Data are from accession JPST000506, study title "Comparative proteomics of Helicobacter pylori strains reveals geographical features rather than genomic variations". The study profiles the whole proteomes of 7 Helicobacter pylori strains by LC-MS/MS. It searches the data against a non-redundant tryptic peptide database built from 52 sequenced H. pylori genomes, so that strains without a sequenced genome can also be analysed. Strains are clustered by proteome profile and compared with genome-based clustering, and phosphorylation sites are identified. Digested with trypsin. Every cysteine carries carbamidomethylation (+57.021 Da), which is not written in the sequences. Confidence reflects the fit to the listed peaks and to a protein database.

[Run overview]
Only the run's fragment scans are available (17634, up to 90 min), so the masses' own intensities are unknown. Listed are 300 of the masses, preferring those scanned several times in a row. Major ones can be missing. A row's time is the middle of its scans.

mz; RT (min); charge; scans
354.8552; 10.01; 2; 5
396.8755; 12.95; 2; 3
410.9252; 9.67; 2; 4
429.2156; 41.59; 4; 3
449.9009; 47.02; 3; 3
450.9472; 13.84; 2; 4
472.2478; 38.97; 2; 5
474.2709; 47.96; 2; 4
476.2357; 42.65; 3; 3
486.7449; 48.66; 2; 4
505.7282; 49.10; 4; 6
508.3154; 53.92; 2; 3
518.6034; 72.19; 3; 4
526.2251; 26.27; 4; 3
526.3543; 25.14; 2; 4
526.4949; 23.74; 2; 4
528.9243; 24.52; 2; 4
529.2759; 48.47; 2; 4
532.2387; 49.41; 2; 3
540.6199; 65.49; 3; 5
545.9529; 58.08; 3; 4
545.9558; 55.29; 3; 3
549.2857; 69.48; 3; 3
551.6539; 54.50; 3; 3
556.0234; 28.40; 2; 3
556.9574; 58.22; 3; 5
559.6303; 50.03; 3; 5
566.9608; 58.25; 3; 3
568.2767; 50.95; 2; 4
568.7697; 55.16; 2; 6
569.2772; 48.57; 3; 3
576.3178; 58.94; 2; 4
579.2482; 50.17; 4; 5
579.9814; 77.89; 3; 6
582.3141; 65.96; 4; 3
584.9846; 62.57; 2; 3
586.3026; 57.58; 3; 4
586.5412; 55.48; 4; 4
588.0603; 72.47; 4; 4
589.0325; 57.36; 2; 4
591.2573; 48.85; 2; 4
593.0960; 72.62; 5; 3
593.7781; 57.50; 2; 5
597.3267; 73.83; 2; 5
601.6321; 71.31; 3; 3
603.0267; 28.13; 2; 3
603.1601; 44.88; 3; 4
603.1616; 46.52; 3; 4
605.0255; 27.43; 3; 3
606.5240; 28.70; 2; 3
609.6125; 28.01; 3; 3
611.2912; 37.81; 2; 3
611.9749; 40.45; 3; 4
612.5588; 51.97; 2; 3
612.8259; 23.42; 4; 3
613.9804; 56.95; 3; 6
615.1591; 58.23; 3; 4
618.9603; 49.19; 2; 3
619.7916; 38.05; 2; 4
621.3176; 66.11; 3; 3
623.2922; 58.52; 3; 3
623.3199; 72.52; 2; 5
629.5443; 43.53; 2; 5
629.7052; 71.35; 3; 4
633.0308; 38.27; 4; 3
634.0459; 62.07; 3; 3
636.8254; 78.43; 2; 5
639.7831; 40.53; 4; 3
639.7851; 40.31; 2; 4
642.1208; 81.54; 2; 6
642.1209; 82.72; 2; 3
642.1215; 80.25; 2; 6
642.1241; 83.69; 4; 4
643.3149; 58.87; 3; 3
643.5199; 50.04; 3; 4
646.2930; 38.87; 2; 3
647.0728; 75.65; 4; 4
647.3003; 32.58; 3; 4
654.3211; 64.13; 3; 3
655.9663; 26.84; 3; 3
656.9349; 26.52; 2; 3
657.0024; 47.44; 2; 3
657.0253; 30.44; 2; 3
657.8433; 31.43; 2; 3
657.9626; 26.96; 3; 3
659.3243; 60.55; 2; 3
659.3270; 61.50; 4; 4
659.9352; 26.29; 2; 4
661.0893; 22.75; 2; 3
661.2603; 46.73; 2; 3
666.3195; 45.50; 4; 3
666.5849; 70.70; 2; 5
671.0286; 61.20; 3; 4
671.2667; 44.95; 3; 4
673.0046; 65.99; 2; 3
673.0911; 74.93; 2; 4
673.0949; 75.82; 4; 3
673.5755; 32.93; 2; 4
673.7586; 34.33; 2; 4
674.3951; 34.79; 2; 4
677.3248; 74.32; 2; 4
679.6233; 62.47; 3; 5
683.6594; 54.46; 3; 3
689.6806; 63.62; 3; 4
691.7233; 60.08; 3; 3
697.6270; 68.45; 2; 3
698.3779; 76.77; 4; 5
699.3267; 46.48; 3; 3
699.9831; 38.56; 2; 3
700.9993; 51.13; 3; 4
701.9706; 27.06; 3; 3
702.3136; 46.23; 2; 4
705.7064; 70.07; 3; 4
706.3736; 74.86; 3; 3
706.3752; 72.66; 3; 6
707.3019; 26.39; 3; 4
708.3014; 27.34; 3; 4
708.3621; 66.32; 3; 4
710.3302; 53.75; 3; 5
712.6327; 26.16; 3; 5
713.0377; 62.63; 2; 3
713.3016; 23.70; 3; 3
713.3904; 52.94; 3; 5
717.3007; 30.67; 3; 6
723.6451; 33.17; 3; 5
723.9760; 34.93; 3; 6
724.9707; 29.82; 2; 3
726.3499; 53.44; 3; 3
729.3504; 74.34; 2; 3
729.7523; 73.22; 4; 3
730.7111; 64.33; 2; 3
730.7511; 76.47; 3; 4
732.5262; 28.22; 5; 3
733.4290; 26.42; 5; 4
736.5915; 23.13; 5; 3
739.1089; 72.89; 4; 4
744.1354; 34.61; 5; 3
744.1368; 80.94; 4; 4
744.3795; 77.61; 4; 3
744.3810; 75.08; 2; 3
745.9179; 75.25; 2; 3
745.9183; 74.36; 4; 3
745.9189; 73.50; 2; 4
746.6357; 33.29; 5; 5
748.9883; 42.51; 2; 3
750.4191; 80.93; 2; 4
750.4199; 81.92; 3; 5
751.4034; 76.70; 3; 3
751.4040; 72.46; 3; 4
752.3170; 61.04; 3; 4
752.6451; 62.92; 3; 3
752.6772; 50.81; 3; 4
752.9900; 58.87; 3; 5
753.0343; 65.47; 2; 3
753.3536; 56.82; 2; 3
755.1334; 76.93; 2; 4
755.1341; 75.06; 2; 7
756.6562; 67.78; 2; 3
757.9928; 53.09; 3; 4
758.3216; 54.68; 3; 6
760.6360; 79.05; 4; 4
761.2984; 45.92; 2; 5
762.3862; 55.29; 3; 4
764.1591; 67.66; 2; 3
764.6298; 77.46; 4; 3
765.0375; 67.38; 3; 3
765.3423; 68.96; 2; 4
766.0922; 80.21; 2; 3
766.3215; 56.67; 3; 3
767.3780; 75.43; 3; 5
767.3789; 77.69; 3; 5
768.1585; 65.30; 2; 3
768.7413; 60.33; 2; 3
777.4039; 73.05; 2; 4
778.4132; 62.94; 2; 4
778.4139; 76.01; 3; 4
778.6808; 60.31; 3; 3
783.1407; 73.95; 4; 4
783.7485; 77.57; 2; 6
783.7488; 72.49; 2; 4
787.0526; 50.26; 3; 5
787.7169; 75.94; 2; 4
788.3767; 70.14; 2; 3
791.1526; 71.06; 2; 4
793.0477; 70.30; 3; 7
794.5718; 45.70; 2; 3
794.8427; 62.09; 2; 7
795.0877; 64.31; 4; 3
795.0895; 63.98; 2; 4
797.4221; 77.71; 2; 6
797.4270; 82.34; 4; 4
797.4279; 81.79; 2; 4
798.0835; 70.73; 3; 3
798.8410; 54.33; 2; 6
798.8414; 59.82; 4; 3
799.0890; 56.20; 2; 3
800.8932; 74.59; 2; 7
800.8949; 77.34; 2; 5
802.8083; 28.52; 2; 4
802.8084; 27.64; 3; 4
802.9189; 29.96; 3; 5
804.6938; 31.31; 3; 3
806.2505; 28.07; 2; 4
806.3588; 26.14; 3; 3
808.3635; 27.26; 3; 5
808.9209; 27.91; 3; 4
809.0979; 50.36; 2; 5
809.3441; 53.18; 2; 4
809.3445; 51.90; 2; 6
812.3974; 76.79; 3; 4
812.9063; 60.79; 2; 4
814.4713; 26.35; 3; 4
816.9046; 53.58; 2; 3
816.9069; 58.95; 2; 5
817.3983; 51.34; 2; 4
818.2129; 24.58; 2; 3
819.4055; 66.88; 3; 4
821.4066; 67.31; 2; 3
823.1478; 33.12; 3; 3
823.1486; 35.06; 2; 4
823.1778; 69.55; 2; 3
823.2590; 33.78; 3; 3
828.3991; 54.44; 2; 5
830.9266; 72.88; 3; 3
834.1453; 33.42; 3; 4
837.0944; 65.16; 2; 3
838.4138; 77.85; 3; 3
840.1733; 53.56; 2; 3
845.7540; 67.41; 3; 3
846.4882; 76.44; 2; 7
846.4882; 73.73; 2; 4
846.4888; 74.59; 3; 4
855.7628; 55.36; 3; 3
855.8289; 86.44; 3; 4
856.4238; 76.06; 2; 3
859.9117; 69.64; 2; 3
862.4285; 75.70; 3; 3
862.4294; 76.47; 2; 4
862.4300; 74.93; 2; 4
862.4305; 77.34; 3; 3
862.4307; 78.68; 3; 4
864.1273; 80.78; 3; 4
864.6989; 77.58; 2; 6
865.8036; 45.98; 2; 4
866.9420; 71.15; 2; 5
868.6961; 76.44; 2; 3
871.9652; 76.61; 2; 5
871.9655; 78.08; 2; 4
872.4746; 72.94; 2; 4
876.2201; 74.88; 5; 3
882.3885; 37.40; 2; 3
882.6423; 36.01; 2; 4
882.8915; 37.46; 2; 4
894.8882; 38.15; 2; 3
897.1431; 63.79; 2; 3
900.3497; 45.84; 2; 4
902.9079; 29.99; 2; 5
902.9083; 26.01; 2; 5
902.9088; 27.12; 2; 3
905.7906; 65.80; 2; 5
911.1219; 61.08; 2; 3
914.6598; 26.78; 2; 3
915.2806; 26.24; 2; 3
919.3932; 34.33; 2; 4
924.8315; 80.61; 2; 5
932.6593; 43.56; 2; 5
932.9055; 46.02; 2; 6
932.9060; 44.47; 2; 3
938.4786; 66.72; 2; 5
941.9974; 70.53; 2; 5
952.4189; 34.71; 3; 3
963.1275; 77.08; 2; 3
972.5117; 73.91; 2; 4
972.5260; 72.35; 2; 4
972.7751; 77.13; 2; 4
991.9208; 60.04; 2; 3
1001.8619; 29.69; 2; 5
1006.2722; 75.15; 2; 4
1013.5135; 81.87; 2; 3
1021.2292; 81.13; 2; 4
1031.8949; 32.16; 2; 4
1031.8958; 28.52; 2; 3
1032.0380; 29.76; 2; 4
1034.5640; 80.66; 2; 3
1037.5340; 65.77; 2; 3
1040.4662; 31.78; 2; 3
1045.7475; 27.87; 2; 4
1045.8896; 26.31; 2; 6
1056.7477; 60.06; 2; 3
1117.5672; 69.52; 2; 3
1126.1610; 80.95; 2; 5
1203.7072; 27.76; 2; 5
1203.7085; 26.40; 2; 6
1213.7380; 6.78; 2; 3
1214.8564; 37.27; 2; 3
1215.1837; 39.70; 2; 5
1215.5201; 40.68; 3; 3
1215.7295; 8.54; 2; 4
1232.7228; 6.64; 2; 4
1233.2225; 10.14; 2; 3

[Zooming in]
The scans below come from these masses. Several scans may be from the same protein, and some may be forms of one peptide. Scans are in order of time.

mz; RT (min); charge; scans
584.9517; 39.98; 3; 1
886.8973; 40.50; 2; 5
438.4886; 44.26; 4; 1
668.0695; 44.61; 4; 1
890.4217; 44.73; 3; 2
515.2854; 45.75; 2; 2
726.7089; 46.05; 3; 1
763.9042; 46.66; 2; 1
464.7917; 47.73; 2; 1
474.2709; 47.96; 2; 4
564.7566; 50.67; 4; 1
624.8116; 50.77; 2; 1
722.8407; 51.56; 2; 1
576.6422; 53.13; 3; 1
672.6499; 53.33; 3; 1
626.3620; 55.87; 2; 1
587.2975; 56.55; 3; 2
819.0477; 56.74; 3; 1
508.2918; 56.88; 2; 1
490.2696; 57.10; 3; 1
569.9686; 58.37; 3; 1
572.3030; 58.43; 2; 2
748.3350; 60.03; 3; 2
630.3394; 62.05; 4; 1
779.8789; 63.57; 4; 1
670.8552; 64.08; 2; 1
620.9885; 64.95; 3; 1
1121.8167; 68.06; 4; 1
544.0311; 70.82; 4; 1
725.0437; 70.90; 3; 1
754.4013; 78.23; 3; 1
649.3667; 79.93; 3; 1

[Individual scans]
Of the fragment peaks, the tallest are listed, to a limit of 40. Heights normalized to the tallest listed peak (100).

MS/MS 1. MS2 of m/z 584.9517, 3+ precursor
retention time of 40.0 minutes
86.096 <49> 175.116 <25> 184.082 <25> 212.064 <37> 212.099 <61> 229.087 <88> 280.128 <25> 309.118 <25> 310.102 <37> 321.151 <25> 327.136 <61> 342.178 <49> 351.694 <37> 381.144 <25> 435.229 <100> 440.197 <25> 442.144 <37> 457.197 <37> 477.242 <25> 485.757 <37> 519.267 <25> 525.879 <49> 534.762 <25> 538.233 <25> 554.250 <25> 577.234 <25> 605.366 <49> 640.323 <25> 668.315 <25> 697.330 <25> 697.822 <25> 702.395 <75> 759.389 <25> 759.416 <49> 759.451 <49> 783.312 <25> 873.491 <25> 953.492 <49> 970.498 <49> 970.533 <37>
Likeliest peptide: NNIDPNDPNGPGLPYR
Confidence in the match: 99%
Source protein: Heme transporter BhuA (bhuA_1, A0AAD1DAA1)
Assigned peaks: 86.096 [imm L/I], 175.116 [y1], 212.064 [b2-NH3], 212.099 [PN internal], 229.087 [b2], 321.151 [y2-NH3], 342.178 [b3], 351.694 [y6++], 435.229 [y3], 457.197 [b4], 477.242 [y9-NH3++], 485.757 [y9++], 534.762 [y10-NH3++], 554.250 [b5], 697.330 [y13-H2O++], 697.822 [y13-NH3++], 702.395 [y6], 759.416 [y7], 783.312 [b7], 953.492 [y9-NH3], 970.498 [y9]

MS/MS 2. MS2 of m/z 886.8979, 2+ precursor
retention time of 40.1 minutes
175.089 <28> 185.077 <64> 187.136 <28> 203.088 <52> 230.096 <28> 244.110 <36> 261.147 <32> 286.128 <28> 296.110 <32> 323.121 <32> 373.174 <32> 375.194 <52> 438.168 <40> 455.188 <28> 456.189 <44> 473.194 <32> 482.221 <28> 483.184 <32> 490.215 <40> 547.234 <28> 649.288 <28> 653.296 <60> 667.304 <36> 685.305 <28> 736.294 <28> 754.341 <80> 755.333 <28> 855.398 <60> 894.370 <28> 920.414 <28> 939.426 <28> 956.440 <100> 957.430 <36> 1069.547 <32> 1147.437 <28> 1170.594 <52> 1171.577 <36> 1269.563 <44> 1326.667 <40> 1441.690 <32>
Likeliest peptide: no reliable match

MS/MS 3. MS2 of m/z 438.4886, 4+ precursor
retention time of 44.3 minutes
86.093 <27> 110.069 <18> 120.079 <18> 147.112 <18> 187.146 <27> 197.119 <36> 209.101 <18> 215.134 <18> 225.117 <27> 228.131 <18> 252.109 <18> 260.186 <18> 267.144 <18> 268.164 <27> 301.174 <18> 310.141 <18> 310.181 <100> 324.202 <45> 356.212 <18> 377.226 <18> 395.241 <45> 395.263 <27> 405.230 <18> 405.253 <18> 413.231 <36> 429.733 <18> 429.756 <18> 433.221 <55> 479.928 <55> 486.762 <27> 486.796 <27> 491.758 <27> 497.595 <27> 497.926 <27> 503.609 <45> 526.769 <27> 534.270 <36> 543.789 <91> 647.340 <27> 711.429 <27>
Likeliest peptide: ELAHTINFNHNLSLK
Confidence in the match: 99%
Source protein: Heme transporter BhuA (bhuA_1, A0AAD1DAA1)
Assigned peaks: 110.069 [imm H], 120.079 [imm F], 147.112 [y1], 252.109 [NH internal], 356.212 [y6++], 413.231 [y7++], 433.221 [b4-H2O], 479.928 [y12+++], 486.762 [y8++], 497.926 [b13+++], 503.609 [y13+++], 534.270 [b5-H2O], 543.789 [y9++], 647.340 [b6-H2O], 711.429 [y6]

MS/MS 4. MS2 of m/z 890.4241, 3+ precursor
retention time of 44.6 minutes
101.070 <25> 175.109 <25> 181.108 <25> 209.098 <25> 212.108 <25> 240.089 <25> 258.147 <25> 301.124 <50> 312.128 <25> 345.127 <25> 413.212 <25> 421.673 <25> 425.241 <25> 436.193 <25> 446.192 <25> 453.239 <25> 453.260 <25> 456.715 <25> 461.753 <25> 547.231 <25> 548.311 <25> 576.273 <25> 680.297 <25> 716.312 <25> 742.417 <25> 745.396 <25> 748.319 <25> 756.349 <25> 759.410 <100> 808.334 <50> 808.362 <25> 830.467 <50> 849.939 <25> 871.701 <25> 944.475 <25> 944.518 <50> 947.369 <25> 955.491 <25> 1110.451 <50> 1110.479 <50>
Likeliest peptide: HYYTDQSSQYPQNLNAPNPLYR
Confidence in the match: 90%
Source protein: Heme transporter BhuA (bhuA_1, A0AAD1DAA1)
Assigned peaks: 101.070 [imm Q], 301.124 [b2], 413.212 [NLNA internal], 436.193 [a3], 547.231 [b4-H2O], 548.311 [y4], 759.410 [y6], 808.334 [b6], 830.467 [y7], 1110.451 [b9]

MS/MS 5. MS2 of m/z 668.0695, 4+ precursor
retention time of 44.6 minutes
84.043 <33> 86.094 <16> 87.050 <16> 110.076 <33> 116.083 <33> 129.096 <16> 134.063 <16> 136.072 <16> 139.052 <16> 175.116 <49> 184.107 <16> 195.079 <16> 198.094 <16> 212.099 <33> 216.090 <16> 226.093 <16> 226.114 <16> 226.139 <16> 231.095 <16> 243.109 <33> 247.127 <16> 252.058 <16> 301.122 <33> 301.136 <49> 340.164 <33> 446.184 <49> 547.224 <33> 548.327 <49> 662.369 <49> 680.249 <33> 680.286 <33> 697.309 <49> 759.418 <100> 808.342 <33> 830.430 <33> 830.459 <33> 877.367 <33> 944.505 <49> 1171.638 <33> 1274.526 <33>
Same neutral mass as scan 4, at another charge and at about the same time. Recurring here: that scan's b6, y6 and y7.
Likeliest peptide: HYYTDQSSQYPQNLNAPNPLYR
Confidence in the match: 90%
Source protein: Heme transporter BhuA (bhuA_1, A0AAD1DAA1)
Assigned peaks: 175.116 [y1], 226.139 [y3++], 243.109 [QN internal], 301.136 [b2], 340.164 [PQN internal], 446.184 [b3-H2O], 547.224 [b4-H2O], 548.327 [y4], 662.369 [y5], 680.286 [b5], 759.418 [y6], 808.342 [b6], 830.459 [y7], 877.367 [b7-H2O], 944.505 [y8], 1171.638 [y10]

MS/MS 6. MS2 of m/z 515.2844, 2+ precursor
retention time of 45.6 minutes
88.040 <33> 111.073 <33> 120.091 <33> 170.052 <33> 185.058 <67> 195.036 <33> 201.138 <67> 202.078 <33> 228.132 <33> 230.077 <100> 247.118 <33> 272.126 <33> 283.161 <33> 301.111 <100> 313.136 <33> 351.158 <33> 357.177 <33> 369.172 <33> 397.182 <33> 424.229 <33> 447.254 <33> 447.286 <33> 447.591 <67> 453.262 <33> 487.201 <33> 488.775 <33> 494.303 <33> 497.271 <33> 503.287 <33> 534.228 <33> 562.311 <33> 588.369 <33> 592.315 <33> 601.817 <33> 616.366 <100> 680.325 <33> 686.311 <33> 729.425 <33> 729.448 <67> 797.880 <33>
Likeliest peptide: DNALLENLK
Confidence in the match: 98%
Source protein: Cytosol aminopeptidase (pepA, O25294)
Assigned peaks: 88.040 [a1], 230.077 [b2], 301.111 [b3], 357.177 [LEN internal], 503.287 [y4], 616.366 [y5], 729.448 [y6]

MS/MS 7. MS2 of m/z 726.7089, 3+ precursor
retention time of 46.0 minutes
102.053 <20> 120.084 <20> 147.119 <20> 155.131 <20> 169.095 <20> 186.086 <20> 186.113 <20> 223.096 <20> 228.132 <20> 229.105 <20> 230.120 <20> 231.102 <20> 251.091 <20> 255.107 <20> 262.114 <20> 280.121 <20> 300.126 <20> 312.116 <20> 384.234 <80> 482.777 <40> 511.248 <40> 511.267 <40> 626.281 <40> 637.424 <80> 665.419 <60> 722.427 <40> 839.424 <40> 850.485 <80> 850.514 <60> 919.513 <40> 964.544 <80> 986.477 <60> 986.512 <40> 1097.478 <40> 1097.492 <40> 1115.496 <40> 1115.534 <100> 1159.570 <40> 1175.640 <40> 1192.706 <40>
Likeliest peptide: NLRPAIGQNVEFNVDYNSK
Confidence in the match: 99%
Source protein: a variant or close relative of Heme transporter BhuA (bhuA_1, A0AAD1DAA1)
Assigned peaks: 169.095 [PA internal], 186.086 [GQ internal], 228.132 [b2], 384.234 [b3], 482.777 [b9++], 511.248 [y4], 626.281 [y5], 665.419 [b6], 722.427 [b7], 850.485 [b8], 964.544 [b9], 986.477 [y8], 1097.492 [y9-H2O], 1115.496 [y9], 1175.640 [b11-NH3]

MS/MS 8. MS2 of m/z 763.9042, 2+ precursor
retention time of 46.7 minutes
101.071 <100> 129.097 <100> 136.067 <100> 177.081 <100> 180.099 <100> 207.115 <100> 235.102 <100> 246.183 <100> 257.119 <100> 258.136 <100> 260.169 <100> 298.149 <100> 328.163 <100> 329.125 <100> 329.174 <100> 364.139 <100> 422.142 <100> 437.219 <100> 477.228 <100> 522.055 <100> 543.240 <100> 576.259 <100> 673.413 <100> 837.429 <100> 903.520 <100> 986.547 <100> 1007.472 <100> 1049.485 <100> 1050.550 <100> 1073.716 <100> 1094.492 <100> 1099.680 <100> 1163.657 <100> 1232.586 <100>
Likeliest peptide: YAEIM[+15.9949]TESLNIVK
Confidence in the match: 90%
Source protein: Cytosol aminopeptidase (pepA, O25294)
Assigned peaks: 207.115 [a2], 246.183 [y2], 477.228 [b4], 673.413 [y6], 903.520 [y8], 1050.550 [y9], 1163.657 [y10]

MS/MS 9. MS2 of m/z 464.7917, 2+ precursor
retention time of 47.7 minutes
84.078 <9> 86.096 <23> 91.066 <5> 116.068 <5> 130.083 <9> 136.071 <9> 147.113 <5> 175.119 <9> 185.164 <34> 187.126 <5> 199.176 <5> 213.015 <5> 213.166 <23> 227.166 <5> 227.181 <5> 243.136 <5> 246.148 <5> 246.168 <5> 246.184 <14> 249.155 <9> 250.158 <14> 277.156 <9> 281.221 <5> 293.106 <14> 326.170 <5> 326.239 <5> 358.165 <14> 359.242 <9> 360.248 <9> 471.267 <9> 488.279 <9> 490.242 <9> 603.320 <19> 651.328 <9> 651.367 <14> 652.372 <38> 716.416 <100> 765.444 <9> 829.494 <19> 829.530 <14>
Likeliest peptide: VLLLEDVK
Confidence in the match: 99%
Source protein: Large ribosomal subunit protein bL9 (rplI, A0ABD7CBI0)
Assigned peaks: 86.096 [imm L/I], 130.083 [y1-NH3], 147.113 [y1], 185.164 [a2], 246.184 [y2], 326.239 [b3], 490.242 [y4], 603.320 [y5], 716.416 [y6], 829.494 [y7]

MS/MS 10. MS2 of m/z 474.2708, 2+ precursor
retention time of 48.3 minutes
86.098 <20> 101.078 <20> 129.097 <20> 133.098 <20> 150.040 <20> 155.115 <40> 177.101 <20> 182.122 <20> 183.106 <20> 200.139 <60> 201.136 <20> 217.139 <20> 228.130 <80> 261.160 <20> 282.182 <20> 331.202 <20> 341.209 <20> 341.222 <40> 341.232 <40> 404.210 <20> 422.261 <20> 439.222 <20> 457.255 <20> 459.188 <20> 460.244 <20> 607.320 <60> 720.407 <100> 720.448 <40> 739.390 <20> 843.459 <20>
Likeliest peptide: unidentified

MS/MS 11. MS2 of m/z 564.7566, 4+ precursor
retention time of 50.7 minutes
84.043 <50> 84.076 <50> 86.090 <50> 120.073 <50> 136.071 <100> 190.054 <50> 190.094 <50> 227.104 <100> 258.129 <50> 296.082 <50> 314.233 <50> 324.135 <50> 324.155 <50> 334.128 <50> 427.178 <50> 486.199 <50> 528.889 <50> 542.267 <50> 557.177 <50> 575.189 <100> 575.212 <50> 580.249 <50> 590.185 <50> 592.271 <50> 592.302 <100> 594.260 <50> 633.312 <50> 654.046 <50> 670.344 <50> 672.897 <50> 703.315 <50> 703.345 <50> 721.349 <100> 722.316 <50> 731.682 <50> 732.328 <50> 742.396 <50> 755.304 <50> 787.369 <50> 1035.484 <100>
Likeliest peptide: ENSEDIYAGIEWQEGSTEAK
Confidence in the match: 90%
Source protein: a variant or close relative of Isocitrate dehydrogenase [NADP] (icd, P56063)
Assigned peaks: 575.189 [b5], 592.302 [y6], 703.345 [y13++], 721.349 [y7], 1035.484 [y9]

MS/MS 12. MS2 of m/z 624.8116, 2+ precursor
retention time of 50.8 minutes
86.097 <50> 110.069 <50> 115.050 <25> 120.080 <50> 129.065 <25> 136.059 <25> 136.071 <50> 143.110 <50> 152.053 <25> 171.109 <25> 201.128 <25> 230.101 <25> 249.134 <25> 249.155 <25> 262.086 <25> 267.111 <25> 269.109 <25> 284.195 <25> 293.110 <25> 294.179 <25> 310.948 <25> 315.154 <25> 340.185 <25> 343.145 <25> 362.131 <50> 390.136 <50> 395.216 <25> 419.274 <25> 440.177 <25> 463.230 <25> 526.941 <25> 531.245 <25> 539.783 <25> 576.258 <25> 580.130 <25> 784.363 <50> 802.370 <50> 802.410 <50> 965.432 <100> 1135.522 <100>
Likeliest peptide: LGLYEYDTFK
Confidence in the match: 90%
Source protein: Cytosol aminopeptidase (pepA, O25294)
Assigned peaks: 86.097 [imm L/I], 120.080 [imm F], 284.195 [b3], 294.179 [y2], 531.245 [y8-NH3++], 802.370 [y6], 965.432 [y7], 1135.522 [y9]

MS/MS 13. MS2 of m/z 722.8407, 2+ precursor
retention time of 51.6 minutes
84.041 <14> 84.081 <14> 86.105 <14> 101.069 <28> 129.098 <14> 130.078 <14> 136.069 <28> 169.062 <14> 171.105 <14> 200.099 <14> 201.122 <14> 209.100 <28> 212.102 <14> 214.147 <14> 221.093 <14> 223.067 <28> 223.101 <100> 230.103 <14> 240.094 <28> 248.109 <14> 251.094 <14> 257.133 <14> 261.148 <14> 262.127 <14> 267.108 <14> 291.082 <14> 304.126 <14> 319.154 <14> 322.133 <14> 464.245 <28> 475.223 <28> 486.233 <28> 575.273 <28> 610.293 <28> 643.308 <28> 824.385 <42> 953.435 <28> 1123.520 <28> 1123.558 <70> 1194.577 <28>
Likeliest peptide: SYAGLEDVFSDNK
Confidence in the match: 90%
Source protein: Thiol:disulfide interchange protein (EGV97_06740, A0A4Y4XIH2)
Assigned peaks: 84.081 [imm K-NH3], 304.126 [b3-H2O], 610.293 [y5], 824.385 [y7], 953.435 [y8], 1123.520 [y10], 1194.577 [y11]

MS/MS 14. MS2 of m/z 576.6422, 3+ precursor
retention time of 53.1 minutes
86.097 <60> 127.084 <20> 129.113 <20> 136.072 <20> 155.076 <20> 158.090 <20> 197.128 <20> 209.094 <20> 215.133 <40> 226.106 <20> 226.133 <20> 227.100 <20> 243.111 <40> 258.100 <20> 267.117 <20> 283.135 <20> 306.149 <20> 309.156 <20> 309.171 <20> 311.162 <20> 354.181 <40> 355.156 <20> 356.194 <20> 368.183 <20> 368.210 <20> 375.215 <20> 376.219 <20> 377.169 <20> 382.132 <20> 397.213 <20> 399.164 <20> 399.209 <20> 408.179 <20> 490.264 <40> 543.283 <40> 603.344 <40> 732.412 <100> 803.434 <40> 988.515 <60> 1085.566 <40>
Likeliest peptide: NAGLSSIPGAGAEILSDR
Confidence in the match: 90%
Source protein: Cyclic dehypoxanthine futalosine synthase (mqnC, A0A7K1P227)
Assigned peaks: 86.097 [imm L/I], 129.113 [imm R], 158.090 [a2], 243.111 [b3], 354.181 [PGAGA internal], 356.194 [b4], 490.264 [y4], 543.283 [y11++], 603.344 [y5], 803.434 [y7], 988.515 [y10], 1085.566 [y11]

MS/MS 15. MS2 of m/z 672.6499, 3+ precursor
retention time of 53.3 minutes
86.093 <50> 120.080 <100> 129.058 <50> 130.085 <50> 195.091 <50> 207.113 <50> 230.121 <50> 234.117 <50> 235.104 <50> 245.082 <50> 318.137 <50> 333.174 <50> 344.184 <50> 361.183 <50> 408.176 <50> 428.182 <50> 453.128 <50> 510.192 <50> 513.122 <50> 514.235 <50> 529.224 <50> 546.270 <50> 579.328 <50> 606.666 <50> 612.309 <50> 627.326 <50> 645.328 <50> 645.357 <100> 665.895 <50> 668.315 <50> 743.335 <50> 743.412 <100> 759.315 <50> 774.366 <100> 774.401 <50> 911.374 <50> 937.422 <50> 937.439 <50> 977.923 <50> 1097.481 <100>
Likeliest peptide: NFVSDSLGVCYEVQGGER
Confidence in the match: 90%
Source protein: Helicobacter outer membrane protein (HPATCC43504_01085, A0AAD1DB28)
Assigned peaks: 120.080 [imm F], 361.183 [b3], 546.270 [y5], 627.326 [y6-H2O], 645.328 [y6], 774.366 [y7], 937.439 [y8], 1097.481 [y9]

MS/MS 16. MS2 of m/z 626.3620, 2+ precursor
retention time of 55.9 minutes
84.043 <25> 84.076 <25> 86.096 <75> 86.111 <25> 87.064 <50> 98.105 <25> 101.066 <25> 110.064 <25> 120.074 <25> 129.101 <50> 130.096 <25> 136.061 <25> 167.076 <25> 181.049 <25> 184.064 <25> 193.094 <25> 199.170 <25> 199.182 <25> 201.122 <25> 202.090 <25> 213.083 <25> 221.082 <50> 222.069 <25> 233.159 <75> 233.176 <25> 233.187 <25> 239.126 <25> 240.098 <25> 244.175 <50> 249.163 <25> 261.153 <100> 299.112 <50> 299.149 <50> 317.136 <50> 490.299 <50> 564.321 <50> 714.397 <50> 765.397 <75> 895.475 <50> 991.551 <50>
Likeliest peptide: IFLINSGVNFK
Confidence in the match: 90%
Source protein: Heme transporter BhuA (bhuA_1, A0AAD1DAA1)
Assigned peaks: 86.096 [imm L/I], 129.101 [y1-H2O], 564.321 [y5], 765.397 [y7], 991.551 [y9]

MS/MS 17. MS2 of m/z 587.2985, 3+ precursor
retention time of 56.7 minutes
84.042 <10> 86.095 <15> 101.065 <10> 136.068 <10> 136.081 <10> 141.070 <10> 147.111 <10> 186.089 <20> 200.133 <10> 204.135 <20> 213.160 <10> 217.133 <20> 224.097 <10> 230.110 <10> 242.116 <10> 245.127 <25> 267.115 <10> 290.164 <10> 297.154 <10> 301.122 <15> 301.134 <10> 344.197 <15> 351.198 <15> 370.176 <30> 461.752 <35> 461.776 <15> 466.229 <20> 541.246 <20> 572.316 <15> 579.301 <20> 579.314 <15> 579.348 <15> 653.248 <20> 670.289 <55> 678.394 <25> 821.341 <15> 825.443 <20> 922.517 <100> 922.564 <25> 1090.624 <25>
Likeliest peptide: ANDPGSQPAPFVIDFGK
Confidence in the match: 99%
Source protein: Heme transporter BhuA (bhuA_1, A0AAD1DAA1)
Assigned peaks: 86.095 [imm L/I], 147.111 [y1], 186.089 [b2], 204.135 [y2], 213.160 [VI internal], 242.116 [PGS internal], 290.164 [y5++], 344.197 [PFV internal], 351.198 [y3], 370.176 [PGSQ internal], 461.752 [y8++], 466.229 [y4], 579.314 [y5], 653.248 [b7-NH3], 670.289 [b7], 678.394 [y6], 821.341 [b9-NH3], 825.443 [y7], 922.517 [y8]

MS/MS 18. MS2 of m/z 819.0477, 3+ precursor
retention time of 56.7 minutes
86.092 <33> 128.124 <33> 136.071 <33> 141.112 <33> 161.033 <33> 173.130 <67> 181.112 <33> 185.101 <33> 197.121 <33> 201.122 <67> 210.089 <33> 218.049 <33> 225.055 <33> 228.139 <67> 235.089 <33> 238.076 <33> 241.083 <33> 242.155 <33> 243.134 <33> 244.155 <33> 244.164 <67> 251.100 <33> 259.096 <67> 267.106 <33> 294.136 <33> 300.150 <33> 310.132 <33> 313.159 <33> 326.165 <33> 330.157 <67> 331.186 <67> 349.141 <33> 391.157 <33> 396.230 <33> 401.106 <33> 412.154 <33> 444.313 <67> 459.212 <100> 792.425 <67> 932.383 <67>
Likeliest peptide: SLEEIACEEALEECGYQISPK
Confidence in the match: 60%
Source protein: Metalloendopeptidase like protein (NCTC13338_01021, A0A377IRH3), if the peptide is right
Assigned peaks: 173.130 [a2], 201.122 [b2], 244.164 [y2], 459.212 [b4], 792.425 [y7]

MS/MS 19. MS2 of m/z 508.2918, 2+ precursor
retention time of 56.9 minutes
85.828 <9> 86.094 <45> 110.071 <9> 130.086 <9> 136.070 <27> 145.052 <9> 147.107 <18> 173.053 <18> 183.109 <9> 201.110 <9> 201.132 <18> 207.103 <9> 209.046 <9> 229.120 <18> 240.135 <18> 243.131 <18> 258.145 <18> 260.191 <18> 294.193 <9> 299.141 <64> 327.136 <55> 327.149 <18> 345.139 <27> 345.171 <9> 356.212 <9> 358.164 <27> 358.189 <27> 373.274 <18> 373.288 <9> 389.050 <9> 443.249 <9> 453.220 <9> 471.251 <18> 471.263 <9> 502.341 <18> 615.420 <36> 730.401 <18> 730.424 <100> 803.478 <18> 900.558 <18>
Likeliest peptide: DGIDLELLK
Confidence in the match: 95%
Source protein: NADP-specific glutamate dehydrogenase (gdhA, P55990)
Assigned peaks: 86.094 [imm L/I], 130.086 [y1-NH3], 173.053 [b2], 258.145 [a3], 373.274 [y3], 730.424 [y6], 900.558 [y8]

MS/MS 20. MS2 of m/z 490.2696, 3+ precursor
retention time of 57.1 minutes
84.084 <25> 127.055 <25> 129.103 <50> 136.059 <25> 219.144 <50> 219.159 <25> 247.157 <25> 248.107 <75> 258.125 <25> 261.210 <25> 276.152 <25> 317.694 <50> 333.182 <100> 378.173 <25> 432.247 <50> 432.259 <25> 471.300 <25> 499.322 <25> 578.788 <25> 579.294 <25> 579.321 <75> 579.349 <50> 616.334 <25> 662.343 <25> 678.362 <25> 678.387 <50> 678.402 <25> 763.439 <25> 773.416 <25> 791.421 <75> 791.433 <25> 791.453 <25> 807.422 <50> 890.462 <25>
Likeliest peptide: KIAWYEVFVGEK
Confidence in the match: 99%
Source protein: Isocitrate dehydrogenase [NADP] (icd, P56063)
Assigned peaks: 129.103 [y1-H2O], 258.125 [AW internal], 276.152 [y2], 333.182 [y3], 432.247 [y4], 578.788 [y9++], 579.294 [y9++ isotope], 579.321 [y5], 662.343 [y11-NH3++], 678.387 [y6], 791.421 [b6], 807.422 [y7], 890.462 [b7]

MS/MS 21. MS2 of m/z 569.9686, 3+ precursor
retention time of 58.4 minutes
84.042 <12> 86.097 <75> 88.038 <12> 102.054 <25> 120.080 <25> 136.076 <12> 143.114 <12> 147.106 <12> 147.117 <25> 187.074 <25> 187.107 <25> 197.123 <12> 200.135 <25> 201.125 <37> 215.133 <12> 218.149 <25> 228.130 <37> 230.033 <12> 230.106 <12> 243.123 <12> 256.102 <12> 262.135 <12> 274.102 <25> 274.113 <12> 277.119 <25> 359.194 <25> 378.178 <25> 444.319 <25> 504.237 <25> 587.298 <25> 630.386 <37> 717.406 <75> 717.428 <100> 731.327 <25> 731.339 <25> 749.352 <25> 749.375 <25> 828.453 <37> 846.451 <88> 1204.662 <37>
Likeliest peptide: NLFETSGLESGELLAK
Confidence in the match: 99%
Source protein: Cytosol aminopeptidase (pepA, O25294)
Assigned peaks: 86.097 [imm L/I], 102.054 [imm E], 120.080 [imm F], 201.125 [y2-NH3], 218.149 [y2], 228.130 [b2], 274.102 [ESG internal], 277.119 [FE internal], 359.194 [TSGL internal], 444.319 [y4], 504.237 [b4], 630.386 [y6], 717.406 [y7], 731.339 [b7-H2O], 749.352 [b7], 828.453 [y8-H2O], 846.451 [y8], 1204.662 [y12]

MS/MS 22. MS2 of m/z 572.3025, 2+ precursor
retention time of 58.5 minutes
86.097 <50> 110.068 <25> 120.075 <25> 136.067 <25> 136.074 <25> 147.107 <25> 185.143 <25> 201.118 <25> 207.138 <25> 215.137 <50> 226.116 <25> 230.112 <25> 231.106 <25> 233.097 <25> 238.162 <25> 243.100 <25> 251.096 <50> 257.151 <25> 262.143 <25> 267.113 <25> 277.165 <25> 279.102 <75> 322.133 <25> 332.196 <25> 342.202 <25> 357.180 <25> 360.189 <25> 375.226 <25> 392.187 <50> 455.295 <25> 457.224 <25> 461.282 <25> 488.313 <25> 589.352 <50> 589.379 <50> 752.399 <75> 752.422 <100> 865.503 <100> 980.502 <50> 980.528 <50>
Likeliest peptide: YDIYTLLDK
Confidence in the match: 99%
Source protein: Heme transporter BhuA (bhuA_1, A0AAD1DAA1)
Assigned peaks: 86.097 [imm L/I], 136.074 [imm Y], 262.143 [y2], 279.102 [b2], 342.202 [LLD internal], 375.226 [y3], 392.187 [b3], 488.313 [y4], 589.352 [y5], 752.422 [y6], 865.503 [y7], 980.528 [y8]

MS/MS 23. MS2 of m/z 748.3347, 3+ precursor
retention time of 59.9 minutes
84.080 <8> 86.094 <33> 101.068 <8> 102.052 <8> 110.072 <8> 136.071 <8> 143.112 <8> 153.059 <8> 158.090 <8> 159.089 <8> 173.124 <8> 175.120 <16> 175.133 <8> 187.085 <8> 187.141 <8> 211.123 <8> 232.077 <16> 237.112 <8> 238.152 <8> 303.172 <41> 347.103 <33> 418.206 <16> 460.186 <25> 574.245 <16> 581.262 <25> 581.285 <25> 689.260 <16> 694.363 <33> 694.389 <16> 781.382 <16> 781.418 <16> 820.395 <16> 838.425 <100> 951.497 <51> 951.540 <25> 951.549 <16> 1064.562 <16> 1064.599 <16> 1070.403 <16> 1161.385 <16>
Likeliest peptide: ACDLNDGDGCTILGSLYDAGR
Confidence in the match: 99%
Source protein: Beta-lactamase (BB468_06495, A0AB36S2R5)
Assigned peaks: 86.094 [imm L/I], 158.090 [y1-NH3], 175.120 [y1], 232.077 [b2], 303.172 [y3], 347.103 [b3], 418.206 [y4], 460.186 [b4], 581.262 [y5], 689.260 [b6], 694.363 [y6], 781.382 [y7], 820.395 [y8-H2O], 951.497 [y9], 1064.562 [y10], 1161.385 [b11-H2O]

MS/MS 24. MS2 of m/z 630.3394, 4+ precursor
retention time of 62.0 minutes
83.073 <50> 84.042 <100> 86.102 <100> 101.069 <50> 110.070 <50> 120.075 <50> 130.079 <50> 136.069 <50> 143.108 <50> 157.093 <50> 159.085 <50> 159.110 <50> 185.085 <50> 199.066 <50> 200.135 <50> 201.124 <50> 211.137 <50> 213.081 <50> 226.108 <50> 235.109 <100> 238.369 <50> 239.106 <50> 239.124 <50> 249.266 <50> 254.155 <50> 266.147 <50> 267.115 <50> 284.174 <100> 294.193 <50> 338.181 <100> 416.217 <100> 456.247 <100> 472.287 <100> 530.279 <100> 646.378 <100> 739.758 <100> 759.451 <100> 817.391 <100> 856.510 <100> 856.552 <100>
Likeliest peptide: THVTSGFSPSATVLYNPIESIGLK
Confidence in the match: 90%
Source protein: Heme transporter BhuA (bhuA_1, A0AAD1DAA1)
Assigned peaks: 110.070 [imm H], 159.110 [y3++], 338.181 [b3], 456.247 [PSATV internal], 646.378 [y6], 759.451 [y7], 817.391 [b8], 856.510 [y8]

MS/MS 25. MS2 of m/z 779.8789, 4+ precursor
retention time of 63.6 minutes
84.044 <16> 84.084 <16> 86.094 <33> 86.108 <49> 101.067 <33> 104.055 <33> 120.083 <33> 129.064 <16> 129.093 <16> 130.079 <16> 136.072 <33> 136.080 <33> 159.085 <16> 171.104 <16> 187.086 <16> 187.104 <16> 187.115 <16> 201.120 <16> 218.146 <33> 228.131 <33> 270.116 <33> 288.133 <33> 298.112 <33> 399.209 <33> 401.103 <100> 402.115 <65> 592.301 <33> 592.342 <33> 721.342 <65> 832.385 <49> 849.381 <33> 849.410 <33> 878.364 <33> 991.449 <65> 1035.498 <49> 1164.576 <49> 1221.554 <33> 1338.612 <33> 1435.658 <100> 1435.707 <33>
Relative to scan 11, this peptide measures about 860.49 Da heavier. Shared peaks include that scan's y6 and y7. Shifted by that mass: scan 11's b5 to 1435.658 (b12 here).
Likeliest peptide: VDMVIFRENSEDIYAGIEWQEGSTEAK
Confidence in the match: 60%
Source protein: a variant or close relative of Isocitrate dehydrogenase [NADP] (icd, P56063), if the peptide is right
Assigned peaks: 84.044 [imm E-H2O], 86.094 [imm L/I], 101.067 [y2-NH3++], 104.055 [imm M], 120.083 [imm F], 201.120 [y2-NH3], 218.146 [y2], 288.133 [y6-NH3++], 592.301 [y6], 721.342 [y7], 832.385 [y15-H2O++], 849.381 [y8], 1435.658 [b12]

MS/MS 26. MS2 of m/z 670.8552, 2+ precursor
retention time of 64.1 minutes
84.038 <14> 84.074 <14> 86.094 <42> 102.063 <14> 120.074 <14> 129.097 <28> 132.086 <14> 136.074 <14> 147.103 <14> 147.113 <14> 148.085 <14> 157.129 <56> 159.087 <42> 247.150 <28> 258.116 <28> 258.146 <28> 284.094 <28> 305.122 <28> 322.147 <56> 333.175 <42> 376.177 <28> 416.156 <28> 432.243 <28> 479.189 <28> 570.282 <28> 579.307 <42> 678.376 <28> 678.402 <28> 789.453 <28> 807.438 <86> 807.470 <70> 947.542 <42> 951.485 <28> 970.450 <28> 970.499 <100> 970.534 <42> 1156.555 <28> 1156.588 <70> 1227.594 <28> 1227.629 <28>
Relative to scan 20, this peptide measures about 128.09 Da lighter. Shared peaks include scan 20's y3, y4, y5, y6 and y7.
Likeliest peptide: IAWYEVFVGEK
Confidence in the match: 99%
Source protein: Isocitrate dehydrogenase [NADP] (icd, P56063)
Assigned peaks: 86.094 [imm L/I], 136.074 [imm Y], 147.113 [y1], 258.146 [y2-H2O], 333.175 [y3], 432.243 [y4], 479.189 [WYE internal], 570.282 [y9-NH3++], 579.307 [y5], 678.376 [y6], 807.438 [y7], 970.499 [y8], 1156.555 [y9], 1227.594 [y10]

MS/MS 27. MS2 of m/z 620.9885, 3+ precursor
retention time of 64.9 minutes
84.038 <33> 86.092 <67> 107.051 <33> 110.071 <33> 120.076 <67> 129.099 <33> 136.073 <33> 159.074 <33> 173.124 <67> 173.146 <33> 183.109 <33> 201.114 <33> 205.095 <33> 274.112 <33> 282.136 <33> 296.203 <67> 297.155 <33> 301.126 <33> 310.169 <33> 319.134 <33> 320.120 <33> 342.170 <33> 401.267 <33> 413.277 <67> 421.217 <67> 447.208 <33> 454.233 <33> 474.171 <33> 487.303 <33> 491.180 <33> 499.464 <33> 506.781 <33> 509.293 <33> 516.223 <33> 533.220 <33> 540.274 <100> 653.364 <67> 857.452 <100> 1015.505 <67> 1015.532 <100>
Likeliest peptide: ISLVGNFDGTGFLTEYK
Confidence in the match: 90%
Source protein: a variant or close relative of Uncharacterized protein (Q9R7I2)
Assigned peaks: 136.073 [imm Y], 296.203 [b3-H2O], 413.277 [b4], 540.274 [y4], 857.452 [y7], 1015.505 [y9]

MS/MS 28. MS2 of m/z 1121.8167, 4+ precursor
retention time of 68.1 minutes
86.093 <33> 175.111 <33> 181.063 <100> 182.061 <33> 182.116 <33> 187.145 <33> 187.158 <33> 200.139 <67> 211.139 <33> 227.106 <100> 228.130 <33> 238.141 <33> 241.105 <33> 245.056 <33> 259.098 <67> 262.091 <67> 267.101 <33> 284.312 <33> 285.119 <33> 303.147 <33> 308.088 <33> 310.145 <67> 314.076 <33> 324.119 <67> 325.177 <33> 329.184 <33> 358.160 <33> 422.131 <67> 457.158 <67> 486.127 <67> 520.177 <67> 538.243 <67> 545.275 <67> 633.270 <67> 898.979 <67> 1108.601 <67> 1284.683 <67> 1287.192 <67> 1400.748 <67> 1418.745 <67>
Likeliest peptide: NM[+15.9949]SGNLPETINIYGYEVSGNVQYKNFVGTFSVARSWPTAR with an M+1 precursor
Confidence in the match: 45%
Source protein: Heme transporter BhuA (bhuA_1, A0AAD1DAA1), if the peptide is right
Assigned peaks: 245.056 [b2-NH3], 285.119 [b3-CH4SO], 520.177 [b5], 633.270 [b6], 1418.745 [y13-NH3]

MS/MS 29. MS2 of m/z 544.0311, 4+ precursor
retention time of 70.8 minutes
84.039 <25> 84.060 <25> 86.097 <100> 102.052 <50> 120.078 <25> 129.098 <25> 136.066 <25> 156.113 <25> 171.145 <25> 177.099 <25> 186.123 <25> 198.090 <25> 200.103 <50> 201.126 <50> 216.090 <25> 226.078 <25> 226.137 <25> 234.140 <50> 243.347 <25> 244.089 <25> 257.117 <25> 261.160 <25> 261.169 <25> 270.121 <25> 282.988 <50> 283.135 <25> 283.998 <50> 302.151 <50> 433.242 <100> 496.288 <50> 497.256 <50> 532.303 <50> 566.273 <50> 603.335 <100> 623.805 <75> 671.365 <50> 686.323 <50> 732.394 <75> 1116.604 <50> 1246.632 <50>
Likeliest peptide: NEISAIQGMIANAQEAVAQSK
Confidence in the match: 90%
Source protein: Helicobacter outer membrane protein (HPATCC43504_01085, A0AAD1DB28)
Assigned peaks: 86.097 [imm L/I], 226.078 [b2-H2O], 234.140 [y2], 244.089 [b2], 302.151 [GMI internal], 433.242 [y4], 532.303 [y5], 603.335 [y6], 732.394 [y7]

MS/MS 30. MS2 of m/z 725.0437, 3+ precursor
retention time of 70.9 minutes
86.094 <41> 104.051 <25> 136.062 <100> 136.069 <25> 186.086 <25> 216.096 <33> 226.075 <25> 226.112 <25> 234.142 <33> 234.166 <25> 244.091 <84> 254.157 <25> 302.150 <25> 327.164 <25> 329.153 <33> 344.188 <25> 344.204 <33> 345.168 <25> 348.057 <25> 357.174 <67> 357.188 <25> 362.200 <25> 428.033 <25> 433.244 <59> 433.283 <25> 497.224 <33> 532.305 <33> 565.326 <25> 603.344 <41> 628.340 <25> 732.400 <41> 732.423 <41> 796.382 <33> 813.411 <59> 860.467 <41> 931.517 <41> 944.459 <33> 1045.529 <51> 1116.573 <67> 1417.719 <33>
Same neutral mass as scan 29, in a different charge state and at about the same time. Shared peaks include that scan's b2, y2, y4, y5, y6 and y7.
Likeliest peptide: NEISAIQGMIANAQEAVAQSK
Confidence in the match: 99%
Source protein: Helicobacter outer membrane protein (HPATCC43504_01085, A0AAD1DB28)
Assigned peaks: 86.094 [imm L/I], 104.051 [imm M], 186.086 [QG internal], 216.096 [a2], 234.142 [y2], 244.091 [b2], 344.188 [y3-H2O], 357.174 [b3], 362.200 [y3], 433.244 [y4], 532.305 [y5], 603.344 [y6], 628.340 [b6], 732.400 [y7], 796.382 [b8-NH3], 813.411 [b8], 944.459 [b9], 1045.529 [y10], 1116.573 [y11], 1417.719 [y14]

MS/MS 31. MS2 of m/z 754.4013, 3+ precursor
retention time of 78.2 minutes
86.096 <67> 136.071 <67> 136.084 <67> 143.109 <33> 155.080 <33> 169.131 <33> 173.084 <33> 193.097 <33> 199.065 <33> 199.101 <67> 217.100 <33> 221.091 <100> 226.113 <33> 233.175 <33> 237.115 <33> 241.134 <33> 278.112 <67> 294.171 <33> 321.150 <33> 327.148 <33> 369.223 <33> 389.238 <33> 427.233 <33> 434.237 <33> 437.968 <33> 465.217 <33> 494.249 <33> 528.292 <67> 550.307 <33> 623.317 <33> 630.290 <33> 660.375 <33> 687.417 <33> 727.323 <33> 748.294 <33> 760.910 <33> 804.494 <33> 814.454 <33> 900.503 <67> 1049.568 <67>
Likeliest peptide: YGGAITAGLFLNEFIRDEFK
Confidence in the match: 60%
Source protein: Cytosol aminopeptidase (pepA, O25294), if the peptide is right
Assigned peaks: 86.096 [imm L/I], 193.097 [a2], 221.091 [b2], 278.112 [b3], 1049.568 [y19++]

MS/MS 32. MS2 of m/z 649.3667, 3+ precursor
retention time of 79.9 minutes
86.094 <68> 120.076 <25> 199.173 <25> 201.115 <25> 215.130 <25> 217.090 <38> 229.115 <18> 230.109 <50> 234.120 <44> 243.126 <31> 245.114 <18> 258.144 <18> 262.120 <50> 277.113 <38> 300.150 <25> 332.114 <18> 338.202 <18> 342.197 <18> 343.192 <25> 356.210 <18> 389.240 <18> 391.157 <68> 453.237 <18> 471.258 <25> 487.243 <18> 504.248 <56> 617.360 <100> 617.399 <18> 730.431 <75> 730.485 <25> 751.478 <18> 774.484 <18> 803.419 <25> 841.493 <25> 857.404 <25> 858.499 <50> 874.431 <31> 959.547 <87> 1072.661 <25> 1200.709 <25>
Likeliest peptide: NFEILEGAITQIIDLEK
Confidence in the match: 99%
Source protein: Uncharacterized protein (HG562_07955, A0AAE7TRV8)
Assigned peaks: 86.094 [imm L/I], 234.120 [a2], 258.144 [y2-H2O], 262.120 [b2], 389.240 [y3], 391.157 [b3], 487.243 [y4-NH3], 504.248 [b4], 617.360 [y5], 730.431 [y6], 857.404 [b8-NH3], 858.499 [y7], 874.431 [b8], 959.547 [y8], 1200.709 [y11]

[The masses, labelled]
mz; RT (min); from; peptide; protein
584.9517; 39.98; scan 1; NNIDPNDPNGPGLPYR; Heme transporter BhuA (A0AAD1DAA1)
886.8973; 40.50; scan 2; unlabelled; -
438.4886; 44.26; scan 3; ELAHTINFNHNLSLK; Heme transporter BhuA (A0AAD1DAA1)
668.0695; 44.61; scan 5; HYYTDQSSQYPQNLNAPNPLYR; Heme transporter BhuA (A0AAD1DAA1)
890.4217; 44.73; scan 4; HYYTDQSSQYPQNLNAPNPLYR; Heme transporter BhuA (A0AAD1DAA1)
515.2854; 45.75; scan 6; DNALLENLK; pepA
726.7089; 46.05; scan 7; NLRPAIGQNVEFNVDYNSK; a variant or close relative of Heme transporter BhuA (A0AAD1DAA1)
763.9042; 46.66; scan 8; YAEIM[+15.9949]TESLNIVK; pepA
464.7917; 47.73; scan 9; VLLLEDVK; rplI
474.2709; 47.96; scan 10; unlabelled; -
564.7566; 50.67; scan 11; ENSEDIYAGIEWQEGSTEAK; a variant or close relative of icd
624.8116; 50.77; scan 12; LGLYEYDTFK; pepA
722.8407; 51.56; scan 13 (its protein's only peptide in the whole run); SYAGLEDVFSDNK; Thiol:disulfide interchange protein (A0A4Y4XIH2) (rests on one peptide)
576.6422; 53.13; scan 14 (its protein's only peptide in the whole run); NAGLSSIPGAGAEILSDR; mqnC (rests on one peptide)
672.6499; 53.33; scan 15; NFVSDSLGVCYEVQGGER; Helicobacter outer membrane protein (A0AAD1DB28)
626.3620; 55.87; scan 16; IFLINSGVNFK; Heme transporter BhuA (A0AAD1DAA1)
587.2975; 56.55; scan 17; ANDPGSQPAPFVIDFGK; Heme transporter BhuA (A0AAD1DAA1)
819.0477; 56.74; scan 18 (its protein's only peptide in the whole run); SLEEIACEEALEECGYQISPK (uncertain); Metalloendopeptidase like protein (A0A377IRH3), if the peptide is right (rests on one peptide)
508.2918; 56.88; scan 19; DGIDLELLK; gdhA
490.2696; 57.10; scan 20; KIAWYEVFVGEK; icd
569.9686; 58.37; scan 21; NLFETSGLESGELLAK; pepA
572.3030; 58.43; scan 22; YDIYTLLDK; Heme transporter BhuA (A0AAD1DAA1)
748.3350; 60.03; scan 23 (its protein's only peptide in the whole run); ACDLNDGDGCTILGSLYDAGR; Beta-lactamase (A0AB36S2R5) (rests on one peptide)
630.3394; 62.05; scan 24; THVTSGFSPSATVLYNPIESIGLK; Heme transporter BhuA (A0AAD1DAA1)
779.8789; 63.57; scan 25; VDMVIFRENSEDIYAGIEWQEGSTEAK (uncertain); a variant or close relative of icd, if the peptide is right
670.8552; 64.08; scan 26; IAWYEVFVGEK; icd
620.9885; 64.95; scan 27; ISLVGNFDGTGFLTEYK; a variant or close relative of Uncharacterized protein (Q9R7I2)
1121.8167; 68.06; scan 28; NM[+15.9949]SGNLPETINIYGYEVSGNVQYKNFVGTFSVARSWPTAR with an M+1 precursor (only a guess); Heme transporter BhuA (A0AAD1DAA1), if the peptide is right
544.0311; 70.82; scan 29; NEISAIQGMIANAQEAVAQSK; Helicobacter outer membrane protein (A0AAD1DB28)
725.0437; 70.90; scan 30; NEISAIQGMIANAQEAVAQSK; Helicobacter outer membrane protein (A0AAD1DB28)
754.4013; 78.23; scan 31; YGGAITAGLFLNEFIRDEFK (uncertain); pepA, if the peptide is right
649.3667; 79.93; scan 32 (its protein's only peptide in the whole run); NFEILEGAITQIIDLEK; Uncharacterized protein (A0AAE7TRV8) (rests on one peptide)

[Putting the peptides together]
- Scans 1, 3, 4, 5, 7, 16, 17, 22 and 24: 8 peptides of Heme transporter BhuA (bhuA_1, A0AAD1DAA1) or of its close relatives. Scan 28 may belong here too.
- Scans 6, 8, 12 and 21: 4 peptides of Cytosol aminopeptidase (pepA, O25294). These scans cover residues 102-110, 118-127, 166-178 and 392-407 of its 496 residues. Scan 31 may belong here too.
- Scans 11, 20 and 26: 3 peptides of Isocitrate dehydrogenase [NADP] (icd, P56063) or of its close relatives. Scan 25 may belong here too.
- Scans 15, 29 and 30: 2 peptides of Helicobacter outer membrane protein (HPATCC43504_01085, A0AAD1DB28). These scans cover residues 284-304 and 361-378 of its 693 residues.